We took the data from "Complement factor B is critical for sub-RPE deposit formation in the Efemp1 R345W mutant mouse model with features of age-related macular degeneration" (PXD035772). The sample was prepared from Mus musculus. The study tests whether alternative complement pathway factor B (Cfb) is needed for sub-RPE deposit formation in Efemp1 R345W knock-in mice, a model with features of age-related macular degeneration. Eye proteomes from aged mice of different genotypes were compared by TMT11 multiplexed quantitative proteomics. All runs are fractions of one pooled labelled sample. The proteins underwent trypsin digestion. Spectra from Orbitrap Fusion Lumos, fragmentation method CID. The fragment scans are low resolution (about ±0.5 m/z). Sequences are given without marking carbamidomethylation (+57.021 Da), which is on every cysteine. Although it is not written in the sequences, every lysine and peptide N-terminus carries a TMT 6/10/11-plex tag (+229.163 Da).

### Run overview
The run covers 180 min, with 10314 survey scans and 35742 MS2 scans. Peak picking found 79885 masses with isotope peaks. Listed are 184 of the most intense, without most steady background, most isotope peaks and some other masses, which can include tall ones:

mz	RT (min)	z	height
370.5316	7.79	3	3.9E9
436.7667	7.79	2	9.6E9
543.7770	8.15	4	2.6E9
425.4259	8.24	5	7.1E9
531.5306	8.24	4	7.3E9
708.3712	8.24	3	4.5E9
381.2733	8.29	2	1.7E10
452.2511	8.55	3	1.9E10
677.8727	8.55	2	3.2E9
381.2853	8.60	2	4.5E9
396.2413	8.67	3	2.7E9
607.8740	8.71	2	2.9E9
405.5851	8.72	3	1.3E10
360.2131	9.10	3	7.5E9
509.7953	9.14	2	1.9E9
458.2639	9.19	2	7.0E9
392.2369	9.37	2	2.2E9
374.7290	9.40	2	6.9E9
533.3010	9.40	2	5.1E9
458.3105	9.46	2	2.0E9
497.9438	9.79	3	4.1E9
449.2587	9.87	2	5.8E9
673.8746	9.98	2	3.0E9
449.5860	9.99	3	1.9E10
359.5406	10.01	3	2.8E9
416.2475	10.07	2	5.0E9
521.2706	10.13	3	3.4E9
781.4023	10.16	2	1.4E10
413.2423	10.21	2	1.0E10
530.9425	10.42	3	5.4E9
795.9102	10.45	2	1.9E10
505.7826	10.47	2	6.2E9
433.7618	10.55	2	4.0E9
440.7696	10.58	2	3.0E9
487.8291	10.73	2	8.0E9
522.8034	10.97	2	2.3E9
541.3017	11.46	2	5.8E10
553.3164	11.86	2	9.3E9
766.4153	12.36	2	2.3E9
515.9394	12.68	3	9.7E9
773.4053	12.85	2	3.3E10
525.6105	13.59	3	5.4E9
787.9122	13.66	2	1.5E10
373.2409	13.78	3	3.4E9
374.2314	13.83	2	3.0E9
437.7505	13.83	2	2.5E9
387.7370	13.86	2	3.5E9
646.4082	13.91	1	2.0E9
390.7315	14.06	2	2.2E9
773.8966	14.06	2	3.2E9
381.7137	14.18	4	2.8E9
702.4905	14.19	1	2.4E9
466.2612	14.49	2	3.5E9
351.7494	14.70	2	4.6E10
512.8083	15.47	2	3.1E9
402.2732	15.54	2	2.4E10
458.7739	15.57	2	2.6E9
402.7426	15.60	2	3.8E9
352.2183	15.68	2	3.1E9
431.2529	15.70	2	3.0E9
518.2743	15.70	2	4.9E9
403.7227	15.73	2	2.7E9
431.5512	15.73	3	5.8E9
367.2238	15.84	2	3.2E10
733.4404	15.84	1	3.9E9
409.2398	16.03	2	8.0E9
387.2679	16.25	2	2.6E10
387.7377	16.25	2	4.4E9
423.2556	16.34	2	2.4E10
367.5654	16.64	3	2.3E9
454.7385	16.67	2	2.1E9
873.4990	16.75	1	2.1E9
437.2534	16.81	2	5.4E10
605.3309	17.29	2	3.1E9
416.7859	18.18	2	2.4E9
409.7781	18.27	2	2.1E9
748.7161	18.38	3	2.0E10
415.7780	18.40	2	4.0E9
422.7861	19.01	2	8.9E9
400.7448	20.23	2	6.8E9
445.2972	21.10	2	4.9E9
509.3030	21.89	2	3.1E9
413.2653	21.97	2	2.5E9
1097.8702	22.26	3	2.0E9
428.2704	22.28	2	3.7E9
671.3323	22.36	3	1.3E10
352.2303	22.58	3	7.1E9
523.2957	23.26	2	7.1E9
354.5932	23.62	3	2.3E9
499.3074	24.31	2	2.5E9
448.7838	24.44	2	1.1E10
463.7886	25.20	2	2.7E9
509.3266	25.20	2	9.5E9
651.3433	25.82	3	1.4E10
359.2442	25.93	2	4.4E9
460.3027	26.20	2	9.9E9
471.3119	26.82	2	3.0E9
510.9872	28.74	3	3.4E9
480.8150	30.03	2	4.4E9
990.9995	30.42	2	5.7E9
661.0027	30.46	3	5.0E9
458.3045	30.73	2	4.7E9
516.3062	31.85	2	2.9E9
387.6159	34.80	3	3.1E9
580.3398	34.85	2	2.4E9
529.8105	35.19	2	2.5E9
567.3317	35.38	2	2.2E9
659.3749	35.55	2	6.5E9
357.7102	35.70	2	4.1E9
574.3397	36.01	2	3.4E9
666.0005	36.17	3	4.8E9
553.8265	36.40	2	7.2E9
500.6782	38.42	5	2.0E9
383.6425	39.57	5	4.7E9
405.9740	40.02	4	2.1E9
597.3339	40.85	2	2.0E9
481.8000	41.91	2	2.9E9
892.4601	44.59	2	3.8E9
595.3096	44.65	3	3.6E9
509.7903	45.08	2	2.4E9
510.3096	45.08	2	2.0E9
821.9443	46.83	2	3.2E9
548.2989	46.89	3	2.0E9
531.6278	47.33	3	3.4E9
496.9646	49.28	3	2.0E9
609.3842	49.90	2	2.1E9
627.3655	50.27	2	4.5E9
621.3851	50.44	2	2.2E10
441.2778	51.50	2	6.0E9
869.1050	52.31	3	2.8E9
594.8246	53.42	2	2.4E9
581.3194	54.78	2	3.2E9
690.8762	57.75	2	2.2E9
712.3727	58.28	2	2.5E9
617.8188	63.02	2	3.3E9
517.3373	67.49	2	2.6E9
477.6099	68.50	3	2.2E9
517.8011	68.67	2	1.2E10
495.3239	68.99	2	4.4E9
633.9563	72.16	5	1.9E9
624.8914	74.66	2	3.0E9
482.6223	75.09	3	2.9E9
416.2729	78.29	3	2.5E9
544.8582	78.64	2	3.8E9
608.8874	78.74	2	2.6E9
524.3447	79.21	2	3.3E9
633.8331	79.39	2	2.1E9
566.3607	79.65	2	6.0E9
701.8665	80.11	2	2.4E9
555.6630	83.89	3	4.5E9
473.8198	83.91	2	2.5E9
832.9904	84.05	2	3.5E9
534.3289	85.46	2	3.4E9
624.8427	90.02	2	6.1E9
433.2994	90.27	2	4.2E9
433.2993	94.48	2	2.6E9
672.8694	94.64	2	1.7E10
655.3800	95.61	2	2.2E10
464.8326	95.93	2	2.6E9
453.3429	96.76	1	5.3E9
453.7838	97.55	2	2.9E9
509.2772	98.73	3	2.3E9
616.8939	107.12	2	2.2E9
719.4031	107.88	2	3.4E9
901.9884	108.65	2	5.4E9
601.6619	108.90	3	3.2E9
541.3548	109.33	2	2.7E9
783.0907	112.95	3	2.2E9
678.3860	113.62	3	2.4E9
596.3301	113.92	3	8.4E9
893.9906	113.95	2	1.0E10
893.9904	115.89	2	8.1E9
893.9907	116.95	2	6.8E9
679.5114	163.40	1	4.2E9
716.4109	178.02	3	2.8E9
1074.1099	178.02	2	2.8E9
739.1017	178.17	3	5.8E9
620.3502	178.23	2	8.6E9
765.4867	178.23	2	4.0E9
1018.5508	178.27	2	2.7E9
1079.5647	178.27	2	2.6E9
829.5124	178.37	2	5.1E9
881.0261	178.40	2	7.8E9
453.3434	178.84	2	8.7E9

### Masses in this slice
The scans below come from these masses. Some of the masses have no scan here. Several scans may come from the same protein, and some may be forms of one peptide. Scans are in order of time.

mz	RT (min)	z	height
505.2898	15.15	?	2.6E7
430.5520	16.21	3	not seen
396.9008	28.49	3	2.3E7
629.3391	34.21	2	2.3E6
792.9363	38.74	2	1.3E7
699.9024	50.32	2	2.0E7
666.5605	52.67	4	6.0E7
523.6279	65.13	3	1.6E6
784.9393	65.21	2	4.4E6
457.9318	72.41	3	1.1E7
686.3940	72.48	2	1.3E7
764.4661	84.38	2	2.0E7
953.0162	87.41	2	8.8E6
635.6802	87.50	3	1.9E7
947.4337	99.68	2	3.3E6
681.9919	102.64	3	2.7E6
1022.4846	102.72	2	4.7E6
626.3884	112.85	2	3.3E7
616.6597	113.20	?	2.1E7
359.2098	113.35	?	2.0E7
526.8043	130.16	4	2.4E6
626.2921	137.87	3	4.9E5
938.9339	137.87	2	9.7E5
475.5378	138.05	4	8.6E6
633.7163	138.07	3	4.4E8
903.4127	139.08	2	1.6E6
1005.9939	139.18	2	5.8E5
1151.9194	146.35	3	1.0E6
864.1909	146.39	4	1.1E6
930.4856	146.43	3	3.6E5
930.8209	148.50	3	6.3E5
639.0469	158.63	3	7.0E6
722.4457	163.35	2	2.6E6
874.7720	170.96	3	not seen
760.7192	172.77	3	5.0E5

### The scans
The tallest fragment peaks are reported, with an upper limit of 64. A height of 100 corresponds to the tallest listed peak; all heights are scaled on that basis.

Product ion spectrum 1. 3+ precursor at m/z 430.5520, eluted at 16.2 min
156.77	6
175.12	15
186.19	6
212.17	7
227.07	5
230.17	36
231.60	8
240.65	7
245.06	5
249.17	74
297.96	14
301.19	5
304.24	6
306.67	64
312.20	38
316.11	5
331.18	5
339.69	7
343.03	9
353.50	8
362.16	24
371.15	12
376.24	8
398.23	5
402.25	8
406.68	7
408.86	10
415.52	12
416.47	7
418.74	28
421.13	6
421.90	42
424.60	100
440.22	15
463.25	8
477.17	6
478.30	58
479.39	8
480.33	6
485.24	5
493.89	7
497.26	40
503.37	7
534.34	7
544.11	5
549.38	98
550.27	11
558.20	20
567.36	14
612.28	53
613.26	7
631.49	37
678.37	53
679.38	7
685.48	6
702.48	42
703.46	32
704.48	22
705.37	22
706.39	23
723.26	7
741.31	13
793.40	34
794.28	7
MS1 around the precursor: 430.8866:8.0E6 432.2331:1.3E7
Marked peaks: {"y_1": 175.12, "y_4 2+": 249.17, "y_5 2+": 306.67, "y_2": 312.20, "b_1": 331.18, "b_4 2+": 339.69, "y_6-H2O 2+": 362.16, "y_6 2+": 371.15, "y_7 2+": 406.68, "parent-H2O 3+": 424.60, "y_3": 440.22, "b_2": 478.30, "b_2 M+1": 479.39, "y_4": 497.26, "b_3": 549.38, "b_3 M+1": 550.27, "b_8 2+": 558.20, "y_5": 612.28, "y_5 M+1": 613.26, "b_4": 678.37, "b_4 M+1": 679.38, "y_6": 741.31, "b_5": 793.40, "b_5 M+1": 794.28}
Sequence: TFAEDGQHR - secure, 99%
Protein: Transcription elongation factor, mitochondrial (Tefm, Q5SSK3)

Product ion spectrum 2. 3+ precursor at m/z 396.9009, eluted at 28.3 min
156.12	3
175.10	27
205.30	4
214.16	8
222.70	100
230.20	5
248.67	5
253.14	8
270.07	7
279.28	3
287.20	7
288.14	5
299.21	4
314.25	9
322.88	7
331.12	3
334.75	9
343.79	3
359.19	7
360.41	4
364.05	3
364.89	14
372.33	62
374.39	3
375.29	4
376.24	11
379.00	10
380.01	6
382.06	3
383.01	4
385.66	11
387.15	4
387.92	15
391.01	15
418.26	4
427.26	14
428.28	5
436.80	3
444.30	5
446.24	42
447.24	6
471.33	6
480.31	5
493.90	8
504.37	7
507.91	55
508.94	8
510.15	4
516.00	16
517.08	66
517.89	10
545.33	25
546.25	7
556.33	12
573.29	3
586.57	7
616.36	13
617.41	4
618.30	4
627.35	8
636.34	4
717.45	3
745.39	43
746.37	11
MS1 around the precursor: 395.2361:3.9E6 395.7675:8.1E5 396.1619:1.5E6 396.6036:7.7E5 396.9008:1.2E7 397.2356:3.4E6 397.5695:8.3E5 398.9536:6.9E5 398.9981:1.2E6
Marked peaks: {"y_1": 175.10, "y_3 2+": 222.70, "y_4 2+": 287.20, "y_6 2+": 372.33, "parent-H2O 3+": 391.01, "a_2": 418.26, "y_3-NH3": 427.26, "y_7 2+": 436.80, "y_3": 444.30, "b_2": 446.24, "b_2 M+1": 447.24, "b_7 2+": 507.91, "b_3": 545.33, "b_3 M+1": 546.25, "y_4-NH3": 556.33, "y_4": 573.29, "b_4": 616.36, "b_4 M+1": 617.41, "b_5": 745.39, "b_5 M+1": 746.37}
Sequence: SEVAELRR - secure, 99%
Protein: Keratin, type I cytoskeletal 16 (Krt16, Q9Z2K1) (or a close relative)

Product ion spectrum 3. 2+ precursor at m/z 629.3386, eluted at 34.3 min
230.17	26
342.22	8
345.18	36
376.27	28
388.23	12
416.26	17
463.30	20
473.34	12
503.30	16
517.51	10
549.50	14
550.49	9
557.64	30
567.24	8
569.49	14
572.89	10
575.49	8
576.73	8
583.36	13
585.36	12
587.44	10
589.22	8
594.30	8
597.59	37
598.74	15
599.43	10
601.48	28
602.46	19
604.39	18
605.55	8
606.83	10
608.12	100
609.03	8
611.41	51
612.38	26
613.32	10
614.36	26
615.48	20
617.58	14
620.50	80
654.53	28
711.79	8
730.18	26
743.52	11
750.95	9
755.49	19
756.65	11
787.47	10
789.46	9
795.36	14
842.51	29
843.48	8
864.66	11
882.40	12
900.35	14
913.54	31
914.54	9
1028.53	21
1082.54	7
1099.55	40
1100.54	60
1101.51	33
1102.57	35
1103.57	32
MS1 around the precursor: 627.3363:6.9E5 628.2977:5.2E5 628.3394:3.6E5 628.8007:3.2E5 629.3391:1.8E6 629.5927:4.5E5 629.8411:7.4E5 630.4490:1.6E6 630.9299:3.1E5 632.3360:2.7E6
Marked peaks: {"b_1": 345.18, "y_1": 376.27, "a_2": 388.23, "b_2": 416.26, "y_2": 463.30, "b_3": 503.30, "b_4-H2O": 614.36, "parent-H2O 2+": 620.50, "y_4": 755.49, "y_4 M+1": 756.65, "b_5": 795.36, "y_5": 842.51, "y_5 M+1": 843.48, "b_6": 882.40, "y_6": 913.54, "y_6 M+1": 914.54}
Sequence: DASEYSK - probable, 95%
Protein: Intraflagellar transport protein 80 homolog (Ift80, Q8K057)

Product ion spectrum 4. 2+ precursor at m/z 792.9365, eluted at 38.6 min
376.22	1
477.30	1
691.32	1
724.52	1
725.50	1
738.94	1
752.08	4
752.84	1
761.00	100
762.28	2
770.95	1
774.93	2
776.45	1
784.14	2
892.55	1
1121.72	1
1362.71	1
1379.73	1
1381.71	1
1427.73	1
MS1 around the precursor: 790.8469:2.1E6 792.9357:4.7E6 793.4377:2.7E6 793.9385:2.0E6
Marked peaks: {"y_1": 376.22, "y_2": 477.30, "parent-H2O 2+": 784.14}
Sequence: SM(ox)TQSNTLTK - probable, 90%
Protein: Serine/threonine-protein kinase MRCK beta (Cdc42bpb, Q7TT50)

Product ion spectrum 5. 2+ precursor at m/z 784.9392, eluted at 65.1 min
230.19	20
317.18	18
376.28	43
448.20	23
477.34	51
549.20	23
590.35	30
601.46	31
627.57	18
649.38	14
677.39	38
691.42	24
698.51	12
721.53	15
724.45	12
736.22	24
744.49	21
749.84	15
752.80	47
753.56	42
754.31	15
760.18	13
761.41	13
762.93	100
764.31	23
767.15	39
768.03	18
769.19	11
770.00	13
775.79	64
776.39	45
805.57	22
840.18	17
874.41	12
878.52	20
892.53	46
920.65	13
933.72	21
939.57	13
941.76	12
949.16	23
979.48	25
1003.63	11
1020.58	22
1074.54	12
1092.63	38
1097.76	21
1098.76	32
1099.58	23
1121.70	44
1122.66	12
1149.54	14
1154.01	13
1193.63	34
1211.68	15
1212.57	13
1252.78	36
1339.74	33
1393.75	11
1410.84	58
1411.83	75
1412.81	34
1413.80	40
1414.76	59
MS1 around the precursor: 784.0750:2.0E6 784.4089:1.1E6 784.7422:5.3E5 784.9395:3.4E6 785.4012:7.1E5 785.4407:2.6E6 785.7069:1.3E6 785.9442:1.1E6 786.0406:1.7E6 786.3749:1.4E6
Marked peaks: {"b_1": 317.18, "y_1": 376.28, "b_2": 448.20, "y_2": 477.34, "b_3": 549.20, "y_3": 590.35, "a_4": 649.38, "b_4": 677.39, "y_4": 691.42, "b_5": 764.31, "parent-H2O 2+": 775.79, "y_5": 805.57, "b_6": 878.52, "y_6": 892.53, "b_7": 979.48, "y_7-NH3": 1003.63, "y_7": 1020.58, "b_8-H2O": 1074.54, "b_8": 1092.63, "y_8": 1121.70, "y_8 M+1": 1122.66, "b_9": 1193.63, "y_9": 1252.78}
Sequence: SMTQSNTLTK - secure, 99%
Protein: Serine/threonine-protein kinase MRCK beta (Cdc42bpb, Q7TT50)

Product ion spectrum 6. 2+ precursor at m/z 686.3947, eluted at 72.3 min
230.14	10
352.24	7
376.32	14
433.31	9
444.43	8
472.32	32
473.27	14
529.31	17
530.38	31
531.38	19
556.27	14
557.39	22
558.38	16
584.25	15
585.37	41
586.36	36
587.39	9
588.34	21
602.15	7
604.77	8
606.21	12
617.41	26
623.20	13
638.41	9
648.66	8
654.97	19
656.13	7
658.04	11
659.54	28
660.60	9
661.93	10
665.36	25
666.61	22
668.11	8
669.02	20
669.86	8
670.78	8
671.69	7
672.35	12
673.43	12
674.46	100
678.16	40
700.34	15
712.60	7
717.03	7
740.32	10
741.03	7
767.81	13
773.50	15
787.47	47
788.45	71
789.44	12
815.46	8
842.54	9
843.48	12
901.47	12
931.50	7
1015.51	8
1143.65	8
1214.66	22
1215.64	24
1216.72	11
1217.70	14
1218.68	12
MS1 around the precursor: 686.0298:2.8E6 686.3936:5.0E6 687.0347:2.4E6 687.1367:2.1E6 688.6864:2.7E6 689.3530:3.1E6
Marked peaks: {"y_1": 376.32, "y_2": 433.31, "a_3": 444.43, "b_3": 472.32, "y_3": 530.38, "b_4": 585.37, "b_5-NH3": 665.36, "y_4-NH3": 673.43, "y_5": 787.47, "b_6": 842.54}
Sequence: GANLPCPGK - secure, 98%
Protein: Treacle protein (Tcof1, O08784)

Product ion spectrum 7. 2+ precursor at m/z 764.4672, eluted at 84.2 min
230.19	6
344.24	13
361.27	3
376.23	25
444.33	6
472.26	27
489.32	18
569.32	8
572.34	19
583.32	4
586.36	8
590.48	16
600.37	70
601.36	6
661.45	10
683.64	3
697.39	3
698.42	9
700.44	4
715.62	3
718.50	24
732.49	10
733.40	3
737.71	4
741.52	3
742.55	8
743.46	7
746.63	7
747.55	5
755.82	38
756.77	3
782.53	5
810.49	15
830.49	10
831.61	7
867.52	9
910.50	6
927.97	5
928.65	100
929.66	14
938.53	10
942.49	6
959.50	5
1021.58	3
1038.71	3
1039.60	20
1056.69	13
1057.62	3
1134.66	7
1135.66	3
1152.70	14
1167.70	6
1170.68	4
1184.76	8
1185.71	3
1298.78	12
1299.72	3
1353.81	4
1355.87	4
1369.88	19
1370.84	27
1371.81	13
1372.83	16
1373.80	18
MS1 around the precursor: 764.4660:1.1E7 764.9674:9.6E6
Marked peaks: {"b_1": 344.24, "y_1": 376.23, "a_2": 444.33, "b_2": 472.26, "y_2": 489.32, "a_3": 572.34, "b_3-NH3": 583.32, "y_3": 590.48, "b_3": 600.37, "b_3 M+1": 601.36, "y_4": 661.45, "b_4": 697.39, "y_5-H2O": 700.44, "y_5": 718.50, "parent-H2O 2+": 755.82, "a_5": 782.53, "b_5": 810.49, "b_6": 867.52, "y_7": 928.65, "y_7 M+1": 929.66, "b_7": 938.53, "b_8-H2O": 1021.58, "y_8-H2O": 1038.71, "b_8": 1039.60, "y_8": 1056.69, "y_8 M+1": 1057.62, "b_9-H2O": 1134.66, "b_9": 1152.70, "y_9-NH3": 1167.70, "y_9": 1184.76, "y_9 M+1": 1185.71}
Sequence: NQQPLGATIK - secure, 99%
Protein: MAGUK p55 subfamily member 4 (Mpp4, Q6P7F1)

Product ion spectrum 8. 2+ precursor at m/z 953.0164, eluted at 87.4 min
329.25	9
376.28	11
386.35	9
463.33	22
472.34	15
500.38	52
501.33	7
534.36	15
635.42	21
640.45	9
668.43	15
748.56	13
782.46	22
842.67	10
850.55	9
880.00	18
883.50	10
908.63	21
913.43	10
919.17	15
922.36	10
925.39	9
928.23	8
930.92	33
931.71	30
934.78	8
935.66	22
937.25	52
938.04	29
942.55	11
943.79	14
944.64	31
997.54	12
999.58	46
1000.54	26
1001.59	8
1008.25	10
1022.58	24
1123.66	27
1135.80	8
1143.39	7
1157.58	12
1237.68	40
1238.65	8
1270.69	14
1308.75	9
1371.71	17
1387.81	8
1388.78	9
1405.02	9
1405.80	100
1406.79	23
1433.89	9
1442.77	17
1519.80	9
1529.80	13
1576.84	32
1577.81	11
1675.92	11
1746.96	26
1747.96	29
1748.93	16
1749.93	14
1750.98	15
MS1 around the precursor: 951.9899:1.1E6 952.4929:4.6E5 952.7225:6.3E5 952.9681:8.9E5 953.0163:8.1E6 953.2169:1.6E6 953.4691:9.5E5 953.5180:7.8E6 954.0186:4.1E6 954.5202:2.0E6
Marked peaks: {"b_1": 329.25, "y_1": 376.28, "b_2": 386.35, "y_2": 463.33, "a_3": 472.34, "b_3": 500.38, "b_3 M+1": 501.33, "y_3": 534.36, "y_4": 635.42, "a_5": 640.45, "b_5": 668.43, "y_5": 748.56, "b_6": 782.46, "b_7": 883.50, "y_6": 908.63, "b_8": 997.54, "y_7": 1022.58, "y_8": 1123.66, "b_9": 1157.58, "y_9": 1237.68, "y_9 M+1": 1238.65, "b_10": 1270.69, "y_10": 1308.75, "b_11": 1371.71, "y_11-NH3": 1388.78, "y_11": 1405.80, "y_11 M+1": 1406.79, "b_12": 1442.77, "y_12": 1519.80, "b_13": 1529.80, "y_13": 1576.84, "y_13 M+1": 1577.81}
Sequence: VGNPANTNCLTASK - secure, 99%
Protein: Malate dehydrogenase, cytoplasmic (Mdh1, P14152)

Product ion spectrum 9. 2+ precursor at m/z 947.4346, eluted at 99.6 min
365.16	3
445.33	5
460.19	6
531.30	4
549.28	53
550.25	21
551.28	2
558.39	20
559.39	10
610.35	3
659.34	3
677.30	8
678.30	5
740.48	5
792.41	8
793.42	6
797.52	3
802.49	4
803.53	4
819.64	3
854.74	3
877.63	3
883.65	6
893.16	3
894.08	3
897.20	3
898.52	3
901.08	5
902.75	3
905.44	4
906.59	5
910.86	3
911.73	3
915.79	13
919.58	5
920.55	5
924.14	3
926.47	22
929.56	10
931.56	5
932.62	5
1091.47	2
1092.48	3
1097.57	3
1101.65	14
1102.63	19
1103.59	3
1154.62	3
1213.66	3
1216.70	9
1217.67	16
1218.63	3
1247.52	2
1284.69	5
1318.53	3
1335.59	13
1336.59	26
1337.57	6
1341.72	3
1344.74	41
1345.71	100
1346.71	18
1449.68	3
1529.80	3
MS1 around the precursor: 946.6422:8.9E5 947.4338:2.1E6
Marked peaks: {"y_3": 365.16, "b_2": 445.33, "y_5-H2O": 531.30, "y_5": 549.28, "y_5 M+1": 550.25, "b_3": 558.39, "y_6-H2O": 659.34, "y_6": 677.30, "y_7": 792.41, "b_5": 802.49, "y_8": 905.44, "b_6": 931.56, "y_10": 1091.47, "b_8": 1101.65, "b_9": 1216.70, "y_12-NH3": 1318.53, "y_12": 1335.59, "b_10": 1344.74}
Sequence: SQLPM(ox)EGLDQPSCDA with an M+1 precursor - favoured, 65%; else SQLP(ox)MEGLDQPSCDA with an M+1 precursor - outside chance, 35%
The site of the modification is ambiguous.
Protein: Serine/threonine-protein kinase MRCK beta (Cdc42bpb, Q7TT50)

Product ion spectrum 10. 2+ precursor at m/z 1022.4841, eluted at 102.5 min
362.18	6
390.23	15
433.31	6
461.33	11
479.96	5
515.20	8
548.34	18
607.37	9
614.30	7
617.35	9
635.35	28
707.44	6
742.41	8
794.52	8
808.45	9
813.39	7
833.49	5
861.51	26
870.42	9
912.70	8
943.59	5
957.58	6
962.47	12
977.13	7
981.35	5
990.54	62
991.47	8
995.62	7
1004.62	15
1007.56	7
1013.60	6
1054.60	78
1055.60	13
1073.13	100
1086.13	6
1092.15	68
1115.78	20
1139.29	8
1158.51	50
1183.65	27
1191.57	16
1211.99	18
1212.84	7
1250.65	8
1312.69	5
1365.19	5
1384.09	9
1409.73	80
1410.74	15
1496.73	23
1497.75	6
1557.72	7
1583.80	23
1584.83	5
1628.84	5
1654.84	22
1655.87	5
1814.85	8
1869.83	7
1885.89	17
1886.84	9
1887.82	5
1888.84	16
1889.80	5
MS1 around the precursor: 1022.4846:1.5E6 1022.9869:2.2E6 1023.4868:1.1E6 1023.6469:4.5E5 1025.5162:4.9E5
Marked peaks: {"a_1": 362.18, "b_1": 390.23, "a_2": 433.31, "b_2": 461.33, "b_3": 548.34, "a_4": 607.37, "b_4-H2O": 617.35, "b_4": 635.35, "y_7": 707.44, "y_8": 794.52, "a_6": 833.49, "b_6": 861.51, "y_9": 957.58, "a_7": 962.47, "b_7": 990.54, "b_7 M+1": 991.47, "parent-H2O 2+": 1013.60, "y_10": 1054.60, "y_10 M+1": 1055.60, "y_11": 1183.65, "b_9": 1250.65, "y_12": 1312.69, "y_13": 1409.73, "y_13 M+1": 1410.74, "y_14": 1496.73, "y_14 M+1": 1497.75, "b_12": 1557.72, "y_15": 1583.80, "y_15 M+1": 1584.83, "b_13": 1628.84, "y_16": 1654.84, "y_16 M+1": 1655.87, "b_16": 1869.83}
Sequence: CASSPEEPYSGYAGALR - secure, 99%
Protein: Lactotransferrin (Ltf, P08071)

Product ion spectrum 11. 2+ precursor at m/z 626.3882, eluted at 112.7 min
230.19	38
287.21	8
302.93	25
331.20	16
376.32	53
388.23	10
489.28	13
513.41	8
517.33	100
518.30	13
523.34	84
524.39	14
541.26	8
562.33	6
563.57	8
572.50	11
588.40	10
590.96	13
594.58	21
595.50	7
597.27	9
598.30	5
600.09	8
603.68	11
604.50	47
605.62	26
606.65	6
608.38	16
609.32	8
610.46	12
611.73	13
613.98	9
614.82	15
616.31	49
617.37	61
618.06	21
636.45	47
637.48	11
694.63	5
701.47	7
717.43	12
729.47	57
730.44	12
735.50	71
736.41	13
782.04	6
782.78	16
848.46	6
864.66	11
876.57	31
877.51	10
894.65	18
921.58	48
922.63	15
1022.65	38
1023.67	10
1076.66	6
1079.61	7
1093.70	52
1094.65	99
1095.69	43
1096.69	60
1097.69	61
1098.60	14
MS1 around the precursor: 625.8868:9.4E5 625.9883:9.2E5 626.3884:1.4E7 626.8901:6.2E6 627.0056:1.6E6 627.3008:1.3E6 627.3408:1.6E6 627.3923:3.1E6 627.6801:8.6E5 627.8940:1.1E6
Marked peaks: {"b_1": 331.20, "y_1": 376.32, "b_2": 388.23, "a_3": 489.28, "b_3": 517.33, "b_3 M+1": 518.30, "y_2": 523.34, "y_2 M+1": 524.39, "a_4": 588.40, "b_4": 616.31, "parent-H2O 2+": 617.37, "y_3": 636.45, "y_3 M+1": 637.48, "a_5": 701.47, "b_5": 729.47, "b_5 M+1": 730.44, "y_4": 735.50, "y_4 M+1": 736.41, "a_6": 848.46, "y_5": 864.66, "b_6": 876.57, "b_6 M+1": 877.51, "y_6": 921.58, "y_6 M+1": 922.63}
Sequence: TGEVIFK - secure, 99%
Protein: BBSome complex member BBS2 (Bbs2, Q9CWF6)

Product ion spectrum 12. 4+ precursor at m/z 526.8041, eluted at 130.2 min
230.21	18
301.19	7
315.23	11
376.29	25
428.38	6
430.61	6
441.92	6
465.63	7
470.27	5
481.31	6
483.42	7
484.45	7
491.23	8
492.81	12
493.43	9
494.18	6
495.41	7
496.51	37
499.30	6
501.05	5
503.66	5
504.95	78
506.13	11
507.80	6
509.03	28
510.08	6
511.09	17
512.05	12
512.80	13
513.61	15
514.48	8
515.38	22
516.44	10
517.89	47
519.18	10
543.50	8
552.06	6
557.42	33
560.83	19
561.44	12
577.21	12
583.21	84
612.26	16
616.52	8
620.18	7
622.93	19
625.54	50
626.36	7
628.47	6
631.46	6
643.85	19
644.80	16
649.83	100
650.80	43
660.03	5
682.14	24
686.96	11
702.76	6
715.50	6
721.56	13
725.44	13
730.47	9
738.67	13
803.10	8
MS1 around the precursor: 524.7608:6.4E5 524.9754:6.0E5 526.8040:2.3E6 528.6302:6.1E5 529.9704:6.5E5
Marked peaks: {"b_3 2+": 315.23, "y_1": 376.29, "b_6 2+ or y_10 3+": 492.81, "y_6 2+": 496.51, "y_2-NH3": 515.38, "y_2-NH3 M+1": 516.44, "b_7 2+": 557.42, "y_7 2+": 560.83, "b_12 3+": 577.21, "b_3-NH3": 612.26, "b_8 2+": 622.93, "y_8 2+": 625.54, "y_3-NH3": 628.47, "y_9 2+": 682.14, "b_9 2+": 686.96, "y_4-NH3": 715.50, "b_10-H2O 2+": 721.56, "b_4-NH3": 725.44, "b_10 2+": 730.47, "y_10 2+": 738.67, "y_11 2+": 803.10}
Sequence: NRELLEEMQSLRK - secure, 99%
Protein: Serine/threonine-protein kinase MRCK beta (Cdc42bpb, Q7TT50)

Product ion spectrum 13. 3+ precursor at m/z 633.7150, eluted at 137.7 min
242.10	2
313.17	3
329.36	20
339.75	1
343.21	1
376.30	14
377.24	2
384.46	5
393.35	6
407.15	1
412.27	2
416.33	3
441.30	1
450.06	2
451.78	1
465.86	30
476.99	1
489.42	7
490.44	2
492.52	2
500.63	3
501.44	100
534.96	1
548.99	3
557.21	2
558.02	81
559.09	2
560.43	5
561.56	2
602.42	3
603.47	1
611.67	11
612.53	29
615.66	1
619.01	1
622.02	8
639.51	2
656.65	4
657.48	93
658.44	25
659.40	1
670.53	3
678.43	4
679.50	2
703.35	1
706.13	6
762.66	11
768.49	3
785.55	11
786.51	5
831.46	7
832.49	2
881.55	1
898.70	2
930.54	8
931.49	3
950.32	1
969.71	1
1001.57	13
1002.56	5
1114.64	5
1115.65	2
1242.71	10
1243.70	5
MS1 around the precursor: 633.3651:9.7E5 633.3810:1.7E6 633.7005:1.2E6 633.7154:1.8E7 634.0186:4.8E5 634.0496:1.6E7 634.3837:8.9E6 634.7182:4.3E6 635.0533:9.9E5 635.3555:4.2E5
Marked peaks: {"y_4 2+": 329.36, "y_1": 376.30, "y_1 M+1": 377.24, "y_5 2+": 393.35, "b_7 2+": 465.86, "y_2": 489.42, "y_2 M+1": 490.44, "b_8 2+": 501.44, "b_9-H2O 2+": 548.99, "b_9 2+": 558.02, "y_3": 560.43, "y_3 M+1": 561.56, "b_4": 602.42, "b_4 M+1": 603.47, "b_10 2+": 622.02, "y_4": 657.48, "y_4 M+1": 658.44, "b_11 2+": 670.53, "b_12 2+": 706.13, "b_13 2+": 762.66, "y_5-NH3": 768.49, "y_5": 785.55, "y_5 M+1": 786.51, "b_6": 831.46, "b_6 M+1": 832.49, "y_6": 898.70, "b_7": 930.54, "b_7 M+1": 931.49, "b_8": 1001.57, "b_8 M+1": 1002.56, "b_9": 1114.64, "b_9 M+1": 1115.65, "b_10": 1242.71, "b_10 M+1": 1243.70}
Sequence: GDVTTQVALQPALK - secure, 99%
Protein: Superoxide dismutase [Mn], mitochondrial (Sod2, P09671)

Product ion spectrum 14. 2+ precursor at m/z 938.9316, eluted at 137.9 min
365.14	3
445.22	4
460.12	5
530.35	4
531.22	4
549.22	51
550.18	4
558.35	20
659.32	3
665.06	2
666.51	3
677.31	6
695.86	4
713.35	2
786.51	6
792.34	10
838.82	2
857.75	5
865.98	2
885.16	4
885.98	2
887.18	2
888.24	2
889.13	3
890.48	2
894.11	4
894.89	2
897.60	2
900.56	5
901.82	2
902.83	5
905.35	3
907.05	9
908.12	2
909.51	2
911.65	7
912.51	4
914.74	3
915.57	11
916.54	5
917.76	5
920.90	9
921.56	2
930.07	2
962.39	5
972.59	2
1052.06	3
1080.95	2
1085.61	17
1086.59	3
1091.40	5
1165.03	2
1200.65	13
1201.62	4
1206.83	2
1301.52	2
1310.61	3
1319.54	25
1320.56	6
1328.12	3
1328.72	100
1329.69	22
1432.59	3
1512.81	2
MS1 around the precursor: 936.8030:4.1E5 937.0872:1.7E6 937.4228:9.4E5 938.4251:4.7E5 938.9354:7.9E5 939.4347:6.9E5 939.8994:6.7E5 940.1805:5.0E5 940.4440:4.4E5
Marked peaks: {"y_3": 365.14, "b_2": 445.22, "a_3": 530.35, "y_5-H2O": 531.22, "y_5": 549.22, "y_5 M+1": 550.18, "b_3": 558.35, "y_6-H2O": 659.32, "y_6": 677.31, "b_5": 786.51, "y_7": 792.34, "b_6-H2O": 897.60, "y_8": 905.35, "b_6": 915.57, "b_6 M+1": 916.54, "parent-H2O 2+": 930.07, "y_9": 962.39, "b_7": 972.59, "b_8": 1085.61, "b_8 M+1": 1086.59, "y_10": 1091.40, "b_9": 1200.65, "b_9 M+1": 1201.62, "y_12-H2O": 1301.52, "b_10-H2O": 1310.61, "y_12": 1319.54, "y_12 M+1": 1320.56, "b_10": 1328.72, "b_10 M+1": 1329.69, "y_13": 1432.59, "b_12": 1512.81}
Sequence: SQLPMEGLDQPSCDA - secure, 99%
Protein: Serine/threonine-protein kinase MRCK beta (Cdc42bpb, Q7TT50)

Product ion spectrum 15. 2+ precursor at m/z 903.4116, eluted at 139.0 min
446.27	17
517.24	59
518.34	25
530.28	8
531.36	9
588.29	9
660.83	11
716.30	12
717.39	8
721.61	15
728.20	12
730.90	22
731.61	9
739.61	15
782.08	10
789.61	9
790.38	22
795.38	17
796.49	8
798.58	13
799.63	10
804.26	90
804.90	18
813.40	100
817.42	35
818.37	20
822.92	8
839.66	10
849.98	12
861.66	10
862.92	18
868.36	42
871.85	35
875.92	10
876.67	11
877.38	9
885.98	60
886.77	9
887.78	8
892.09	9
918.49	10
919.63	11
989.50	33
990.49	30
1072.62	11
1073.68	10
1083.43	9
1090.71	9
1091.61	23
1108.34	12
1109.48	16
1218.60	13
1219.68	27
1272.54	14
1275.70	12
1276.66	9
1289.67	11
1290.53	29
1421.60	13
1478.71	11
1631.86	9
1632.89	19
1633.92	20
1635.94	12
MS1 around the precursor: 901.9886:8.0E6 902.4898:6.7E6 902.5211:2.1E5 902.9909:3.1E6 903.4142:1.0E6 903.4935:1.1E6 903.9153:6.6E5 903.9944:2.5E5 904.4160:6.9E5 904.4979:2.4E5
Marked peaks: {"b_2": 446.27, "b_3": 517.24, "b_3 M+1": 518.34, "y_5": 588.29, "y_6": 716.30, "b_5": 728.20, "y_7": 817.42, "y_7 M+1": 818.37, "b_6": 918.49, "b_7": 989.50, "b_8-H2O": 1072.62, "b_8": 1090.71, "b_9": 1218.60, "y_11-NH3": 1272.54, "y_11": 1289.67}
Sequence: SEAPNW(kyn)ATQDSGFY - probable, 90%
Protein: Eukaryotic translation initiation factor 3 subunit E (Eif3e, P60229)

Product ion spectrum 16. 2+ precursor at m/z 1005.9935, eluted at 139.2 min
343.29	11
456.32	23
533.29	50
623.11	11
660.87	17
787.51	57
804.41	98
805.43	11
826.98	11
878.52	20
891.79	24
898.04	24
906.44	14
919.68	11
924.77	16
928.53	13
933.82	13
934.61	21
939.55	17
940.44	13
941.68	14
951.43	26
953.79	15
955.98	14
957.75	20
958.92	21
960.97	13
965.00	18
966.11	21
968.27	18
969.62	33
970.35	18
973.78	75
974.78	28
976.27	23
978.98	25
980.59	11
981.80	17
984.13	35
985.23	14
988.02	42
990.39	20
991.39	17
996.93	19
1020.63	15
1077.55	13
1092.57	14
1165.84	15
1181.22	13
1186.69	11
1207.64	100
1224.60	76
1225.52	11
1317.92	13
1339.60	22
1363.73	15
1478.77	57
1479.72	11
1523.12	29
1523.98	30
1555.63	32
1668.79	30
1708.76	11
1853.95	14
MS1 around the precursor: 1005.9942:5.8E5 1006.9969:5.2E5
Marked peaks: {"b_1": 343.29, "b_2": 456.32, "y_5": 533.29, "b_5": 787.51, "y_8": 804.41, "y_8 M+1": 805.43, "a_6": 906.44, "b_6": 934.61, "parent-H2O 2+": 996.93, "y_11": 1077.55, "b_8": 1092.57, "b_9": 1207.64, "y_12": 1224.60, "y_12 M+1": 1225.52, "y_13": 1339.60, "b_11": 1363.73, "b_12": 1478.77, "b_12 M+1": 1479.72, "y_15": 1555.63, "y_16": 1668.79, "b_14": 1708.76}
Sequence: IISEDFTGDGVDTEAGR - secure, 99%
Protein: Coiled-coil and C2 domain-containing protein 2A (Cc2d2a, Q8CFW7)

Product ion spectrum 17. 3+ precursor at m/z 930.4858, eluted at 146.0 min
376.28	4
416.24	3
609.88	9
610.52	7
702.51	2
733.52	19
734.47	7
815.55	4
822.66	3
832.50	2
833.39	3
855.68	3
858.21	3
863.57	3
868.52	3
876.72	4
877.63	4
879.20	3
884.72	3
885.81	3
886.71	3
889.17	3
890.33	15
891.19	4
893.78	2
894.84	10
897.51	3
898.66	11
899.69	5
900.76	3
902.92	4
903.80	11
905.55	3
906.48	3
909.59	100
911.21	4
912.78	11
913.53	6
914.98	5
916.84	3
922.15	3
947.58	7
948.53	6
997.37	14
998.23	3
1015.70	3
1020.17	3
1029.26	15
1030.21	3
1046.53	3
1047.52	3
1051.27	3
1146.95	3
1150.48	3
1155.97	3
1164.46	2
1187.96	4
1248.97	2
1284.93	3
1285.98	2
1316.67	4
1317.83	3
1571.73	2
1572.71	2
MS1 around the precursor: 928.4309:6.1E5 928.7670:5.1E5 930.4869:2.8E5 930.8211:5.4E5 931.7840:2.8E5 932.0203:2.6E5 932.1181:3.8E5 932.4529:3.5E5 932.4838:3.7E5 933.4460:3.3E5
Marked peaks: {"y_1": 376.28, "b_2": 416.24, "y_7 2+": 609.88, "y_4": 733.52, "y_4 M+1": 734.47, "b_6": 832.50, "y_12 2+": 893.78, "y_13 2+": 922.15, "b_7": 947.58, "b_16 2+": 1029.26, "y_18 2+": 1187.96, "b_13": 1571.73, "b_13 M+1": 1572.71}
Sequence: ADAMTLDGGTM(ox)FDAGKPPYK - probable, 90%
Protein: Lactotransferrin (Ltf, P08071)

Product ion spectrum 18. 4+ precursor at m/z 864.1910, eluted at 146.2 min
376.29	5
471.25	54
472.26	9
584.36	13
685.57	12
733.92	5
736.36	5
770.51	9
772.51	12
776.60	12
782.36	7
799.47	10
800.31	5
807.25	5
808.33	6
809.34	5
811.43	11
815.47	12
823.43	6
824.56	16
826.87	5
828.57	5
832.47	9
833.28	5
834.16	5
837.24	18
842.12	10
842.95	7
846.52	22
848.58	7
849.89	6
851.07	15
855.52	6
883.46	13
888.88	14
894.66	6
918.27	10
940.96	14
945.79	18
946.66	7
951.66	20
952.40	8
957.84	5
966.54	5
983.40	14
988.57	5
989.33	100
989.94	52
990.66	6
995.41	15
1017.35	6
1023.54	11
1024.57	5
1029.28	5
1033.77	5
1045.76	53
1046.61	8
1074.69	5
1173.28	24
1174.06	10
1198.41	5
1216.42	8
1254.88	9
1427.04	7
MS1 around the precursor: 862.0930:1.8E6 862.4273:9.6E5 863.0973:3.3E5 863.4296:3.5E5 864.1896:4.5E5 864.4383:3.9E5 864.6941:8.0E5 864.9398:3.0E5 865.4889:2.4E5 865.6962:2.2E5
Marked peaks: {"y_4": 471.25, "y_4 M+1": 472.26, "y_5": 584.36, "y_6": 685.57, "y_7": 772.51, "y_23 3+": 811.43, "b_16 2+": 883.46, "y_18 2+": 966.54, "b_18 2+": 988.57, "b_9": 1023.54, "b_9 M+1": 1024.57, "b_19 2+": 1045.76, "y_20 2+": 1074.69, "b_22 2+": 1173.28, "y_23 2+": 1216.42, "b_23 2+": 1254.88}
Sequence: TSLGSGFGSPSVTDSRPLNPSAYSSSTLPAQR - probable, 90%
Protein: Plakophilin-4 (Pkp4, Q68FH0)

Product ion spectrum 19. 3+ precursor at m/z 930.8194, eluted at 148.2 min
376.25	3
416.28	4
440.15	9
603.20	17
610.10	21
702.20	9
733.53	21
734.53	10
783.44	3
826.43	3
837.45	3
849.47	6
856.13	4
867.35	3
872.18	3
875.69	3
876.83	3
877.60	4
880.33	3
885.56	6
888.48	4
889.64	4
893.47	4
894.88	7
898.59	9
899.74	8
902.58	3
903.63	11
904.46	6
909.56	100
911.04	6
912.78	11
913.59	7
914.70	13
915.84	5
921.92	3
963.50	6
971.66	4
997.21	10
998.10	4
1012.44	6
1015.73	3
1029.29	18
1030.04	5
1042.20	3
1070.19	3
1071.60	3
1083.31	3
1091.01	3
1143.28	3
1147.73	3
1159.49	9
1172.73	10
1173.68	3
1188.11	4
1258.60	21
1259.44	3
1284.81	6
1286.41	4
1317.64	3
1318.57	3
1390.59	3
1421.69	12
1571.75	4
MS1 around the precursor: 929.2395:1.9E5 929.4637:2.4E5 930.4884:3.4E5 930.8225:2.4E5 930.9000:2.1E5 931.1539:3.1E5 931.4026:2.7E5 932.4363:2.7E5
Marked peaks: {"y_1": 376.25, "b_2": 416.28, "y_7 2+ or y_13 3+": 610.10, "y_4": 733.53, "y_4 M+1": 734.53, "y_12 2+": 885.56, "b_7": 963.50, "y_14 2+": 971.66, "b_16 2+": 1029.29, "y_6": 1147.73, "b_13": 1571.75}
Sequence: ADAM(ox)TLDGGTMFDAGKPPYK with an M+1 precursor - probable, 85%
Protein: Lactotransferrin (Ltf, P08071)

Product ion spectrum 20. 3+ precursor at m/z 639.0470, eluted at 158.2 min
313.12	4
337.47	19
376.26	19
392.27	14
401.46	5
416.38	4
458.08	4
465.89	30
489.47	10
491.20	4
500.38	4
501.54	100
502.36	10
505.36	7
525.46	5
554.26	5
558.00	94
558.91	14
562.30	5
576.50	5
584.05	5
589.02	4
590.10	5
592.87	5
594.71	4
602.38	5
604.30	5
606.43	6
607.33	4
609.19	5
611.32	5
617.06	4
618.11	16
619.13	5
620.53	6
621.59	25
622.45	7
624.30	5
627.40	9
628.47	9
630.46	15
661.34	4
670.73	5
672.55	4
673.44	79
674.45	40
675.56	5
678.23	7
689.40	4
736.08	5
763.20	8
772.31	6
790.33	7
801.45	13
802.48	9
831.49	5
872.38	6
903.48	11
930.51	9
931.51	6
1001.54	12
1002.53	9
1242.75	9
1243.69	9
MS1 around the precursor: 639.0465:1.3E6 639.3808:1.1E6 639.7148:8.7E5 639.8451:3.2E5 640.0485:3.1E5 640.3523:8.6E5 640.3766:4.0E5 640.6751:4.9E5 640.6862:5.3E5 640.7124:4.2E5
Relative to scan 13, the neutral mass is about 16.00 Da heavier. Shared peaks include that scan's b_7, b_7 2+, b_8, b_8 2+, b_9 2+, b_10, y_1 and y_2. Shifted by that mass, divided by the ion's charge: scan 13's y_4 to 673.44, y_4 2+ to 337.47, y_5 to 801.45.
Marked peaks: {"y_4 2+": 337.47, "y_1": 376.26, "b_7 2+": 465.89, "y_2": 489.47, "b_8 2+": 501.54, "b_9 2+": 558.00, "b_4": 602.38, "y_4": 673.44, "y_4 M+1": 674.45, "y_5": 801.45, "b_6": 831.49, "b_7": 930.51, "b_7 M+1": 931.51, "b_8": 1001.54, "b_8 M+1": 1002.53, "b_10": 1242.75}
Sequence: GDVTTQVALQP(ox)ALK - uncertain, 60%
Protein: Superoxide dismutase [Mn], mitochondrial (Sod2, P09671), if the peptide is right

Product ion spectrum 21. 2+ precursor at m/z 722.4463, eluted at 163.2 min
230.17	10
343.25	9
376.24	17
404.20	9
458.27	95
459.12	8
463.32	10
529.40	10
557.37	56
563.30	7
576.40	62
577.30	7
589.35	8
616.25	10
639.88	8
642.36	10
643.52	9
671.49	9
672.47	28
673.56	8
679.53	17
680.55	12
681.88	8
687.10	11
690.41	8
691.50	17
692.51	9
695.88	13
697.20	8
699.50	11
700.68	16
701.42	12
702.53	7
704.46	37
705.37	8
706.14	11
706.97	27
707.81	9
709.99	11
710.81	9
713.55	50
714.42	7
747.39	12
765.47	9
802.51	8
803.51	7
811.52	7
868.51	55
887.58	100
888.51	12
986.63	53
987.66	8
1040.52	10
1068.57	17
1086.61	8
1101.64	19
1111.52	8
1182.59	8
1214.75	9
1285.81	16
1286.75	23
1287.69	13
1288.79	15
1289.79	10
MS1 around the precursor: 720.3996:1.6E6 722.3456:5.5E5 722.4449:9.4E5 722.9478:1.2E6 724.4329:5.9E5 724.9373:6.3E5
Marked peaks: {"b_1": 343.25, "y_1": 376.24, "b_2": 458.27, "b_2 M+1": 459.12, "y_2": 463.32, "a_3": 529.40, "b_3": 557.37, "y_3": 576.40, "y_3 M+1": 577.30, "y_4": 691.50, "y_4 M+1": 692.51, "parent-H2O 2+": 713.55, "b_6": 868.51, "y_6": 887.58, "y_6 M+1": 888.51, "y_7": 986.63, "y_7 M+1": 987.66, "b_8": 1068.57, "y_8": 1101.64}
Sequence: LDVPVDLSK - secure, 99%
Protein: Lon protease homolog, mitochondrial (Lonp1, Q8CGK3)

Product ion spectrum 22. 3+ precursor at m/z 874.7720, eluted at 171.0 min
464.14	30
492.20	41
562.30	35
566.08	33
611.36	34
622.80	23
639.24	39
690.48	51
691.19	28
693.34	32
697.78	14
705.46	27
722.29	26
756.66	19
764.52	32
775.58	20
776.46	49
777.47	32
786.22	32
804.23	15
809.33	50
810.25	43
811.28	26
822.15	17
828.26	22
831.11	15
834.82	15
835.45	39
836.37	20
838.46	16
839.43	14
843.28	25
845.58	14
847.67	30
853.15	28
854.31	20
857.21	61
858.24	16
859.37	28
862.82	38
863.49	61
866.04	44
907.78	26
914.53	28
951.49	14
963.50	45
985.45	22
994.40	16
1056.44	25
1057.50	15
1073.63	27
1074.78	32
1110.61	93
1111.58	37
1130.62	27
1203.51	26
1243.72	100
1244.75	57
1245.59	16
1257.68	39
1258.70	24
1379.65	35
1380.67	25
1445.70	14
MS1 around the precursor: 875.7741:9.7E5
Marked peaks: {"y_5": 562.30, "y_13 2+": 690.48, "b_4": 705.46, "y_6": 722.29, "y_15 2+": 775.58, "b_5": 776.46, "y_7": 809.33, "b_16 2+": 907.78, "b_8": 1073.63, "b_19 2+": 1074.78, "b_9": 1130.62, "b_10": 1243.72, "b_10 M+1": 1244.75, "y_13": 1379.65, "y_13 M+1": 1380.67}
Sequence: DVAW(kyn)APSIGLPTSTIASCSQDGR - outside chance, 35%
Protein: Protein SEC13 homolog (Sec13, Q9D1M0), if the peptide is right

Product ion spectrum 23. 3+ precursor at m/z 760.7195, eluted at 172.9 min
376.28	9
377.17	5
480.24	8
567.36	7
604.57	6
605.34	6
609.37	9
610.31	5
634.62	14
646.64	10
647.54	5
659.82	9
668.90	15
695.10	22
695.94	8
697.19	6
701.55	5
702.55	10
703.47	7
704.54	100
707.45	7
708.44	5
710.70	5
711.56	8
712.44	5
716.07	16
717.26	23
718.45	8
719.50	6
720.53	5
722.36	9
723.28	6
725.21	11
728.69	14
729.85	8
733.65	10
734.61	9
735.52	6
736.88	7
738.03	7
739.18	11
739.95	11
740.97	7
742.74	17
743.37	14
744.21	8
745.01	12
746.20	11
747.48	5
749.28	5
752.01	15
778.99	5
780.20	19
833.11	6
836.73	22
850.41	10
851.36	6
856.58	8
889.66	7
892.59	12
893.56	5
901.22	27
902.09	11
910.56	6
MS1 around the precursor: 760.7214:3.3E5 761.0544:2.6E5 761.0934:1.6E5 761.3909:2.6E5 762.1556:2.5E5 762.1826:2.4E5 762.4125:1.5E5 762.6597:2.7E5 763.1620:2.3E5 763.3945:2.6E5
Marked peaks: {"y_4": 480.24, "b_3": 567.36, "y_5": 609.37, "b_9 2+": 634.62, "y_11 2+": 646.64, "y_12 2+": 695.10, "y_6-H2O": 704.54, "b_10 2+": 716.07, "y_6": 722.36, "b_12 2+": 780.20, "b_13 2+": 836.73, "y_8": 850.41, "y_8 M+1": 851.36, "b_6": 892.59, "b_6 M+1": 893.56, "b_14 2+": 901.22}
Sequence: HSLPDLPYDYGALEPHIN - secure, 98%
Protein: Superoxide dismutase [Mn], mitochondrial (Sod2, P09671)

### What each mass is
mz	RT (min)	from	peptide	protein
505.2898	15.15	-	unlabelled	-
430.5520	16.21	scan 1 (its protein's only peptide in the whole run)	TFAEDGQHR	Tefm (rests on one peptide)
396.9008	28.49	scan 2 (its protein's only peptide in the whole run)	SEVAELRR	Krt16 (or a close relative) (rests on one peptide)
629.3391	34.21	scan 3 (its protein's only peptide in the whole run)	DASEYSK	Ift80 (rests on one peptide)
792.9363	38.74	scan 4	SM(ox)TQSNTLTK	Cdc42bpb
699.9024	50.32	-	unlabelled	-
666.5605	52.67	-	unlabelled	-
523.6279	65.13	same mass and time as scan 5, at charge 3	SMTQSNTLTK	Cdc42bpb
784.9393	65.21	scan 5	SMTQSNTLTK	Cdc42bpb
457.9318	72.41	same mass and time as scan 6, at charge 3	GANLPCPGK	Tcof1
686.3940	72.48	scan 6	GANLPCPGK	Tcof1
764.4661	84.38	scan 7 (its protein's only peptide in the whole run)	NQQPLGATIK	Mpp4 (rests on one peptide)
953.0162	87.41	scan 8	VGNPANTNCLTASK	Mdh1
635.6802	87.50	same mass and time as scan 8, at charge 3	VGNPANTNCLTASK	Mdh1
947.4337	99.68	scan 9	SQLPM(ox)EGLDQPSCDA with an M+1 precursor (site uncertain)	Cdc42bpb
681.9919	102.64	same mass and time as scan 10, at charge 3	CASSPEEPYSGYAGALR	Ltf
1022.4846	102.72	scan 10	CASSPEEPYSGYAGALR	Ltf
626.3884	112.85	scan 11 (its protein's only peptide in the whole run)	TGEVIFK	Bbs2 (rests on one peptide)
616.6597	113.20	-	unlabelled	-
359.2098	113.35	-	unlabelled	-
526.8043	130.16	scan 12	NRELLEEMQSLRK	Cdc42bpb
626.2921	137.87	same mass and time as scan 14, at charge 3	SQLPMEGLDQPSCDA	Cdc42bpb
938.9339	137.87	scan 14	SQLPMEGLDQPSCDA	Cdc42bpb
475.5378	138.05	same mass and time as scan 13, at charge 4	GDVTTQVALQPALK	Sod2
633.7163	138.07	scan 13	GDVTTQVALQPALK	Sod2
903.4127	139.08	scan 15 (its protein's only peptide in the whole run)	SEAPNW(kyn)ATQDSGFY	Eif3e (rests on one peptide)
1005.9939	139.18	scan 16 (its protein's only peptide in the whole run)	IISEDFTGDGVDTEAGR	Cc2d2a (rests on one peptide)
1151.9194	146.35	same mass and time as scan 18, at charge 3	TSLGSGFGSPSVTDSRPLNPSAYSSSTLPAQR	Pkp4
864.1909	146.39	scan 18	TSLGSGFGSPSVTDSRPLNPSAYSSSTLPAQR	Pkp4
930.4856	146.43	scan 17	ADAMTLDGGTM(ox)FDAGKPPYK	Ltf
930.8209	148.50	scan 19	ADAM(ox)TLDGGTMFDAGKPPYK with an M+1 precursor	Ltf
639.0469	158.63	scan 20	GDVTTQVALQP(ox)ALK (uncertain)	Sod2, if the peptide is right
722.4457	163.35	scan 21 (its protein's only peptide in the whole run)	LDVPVDLSK	Lonp1 (rests on one peptide)
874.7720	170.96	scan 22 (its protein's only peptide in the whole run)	DVAW(kyn)APSIGLPTSTIASCSQDGR (only a guess)	Sec13, if the peptide is right (rests on one peptide)
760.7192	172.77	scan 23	HSLPDLPYDYGALEPHIN	Sod2

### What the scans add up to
- Scans 4, 5, 9, 12 and 14: 3 peptides of Serine/threonine-protein kinase MRCK beta (Cdc42bpb, Q7TT50). These scans cover residues 417-426, 918-930 and 1699-1713 of its 1713 residues.
- Scans 10, 17 and 19: 2 peptides of Lactotransferrin (Ltf, P08071). These scans cover residues 72-91 and 199-215 of its 707 residues.
- Scans 13 and 23: 2 peptides of Superoxide dismutase [Mn], mitochondrial (Sod2, P09671). These scans cover residues 26-43 and 76-89 of its 222 residues. Scan 20 may belong here too.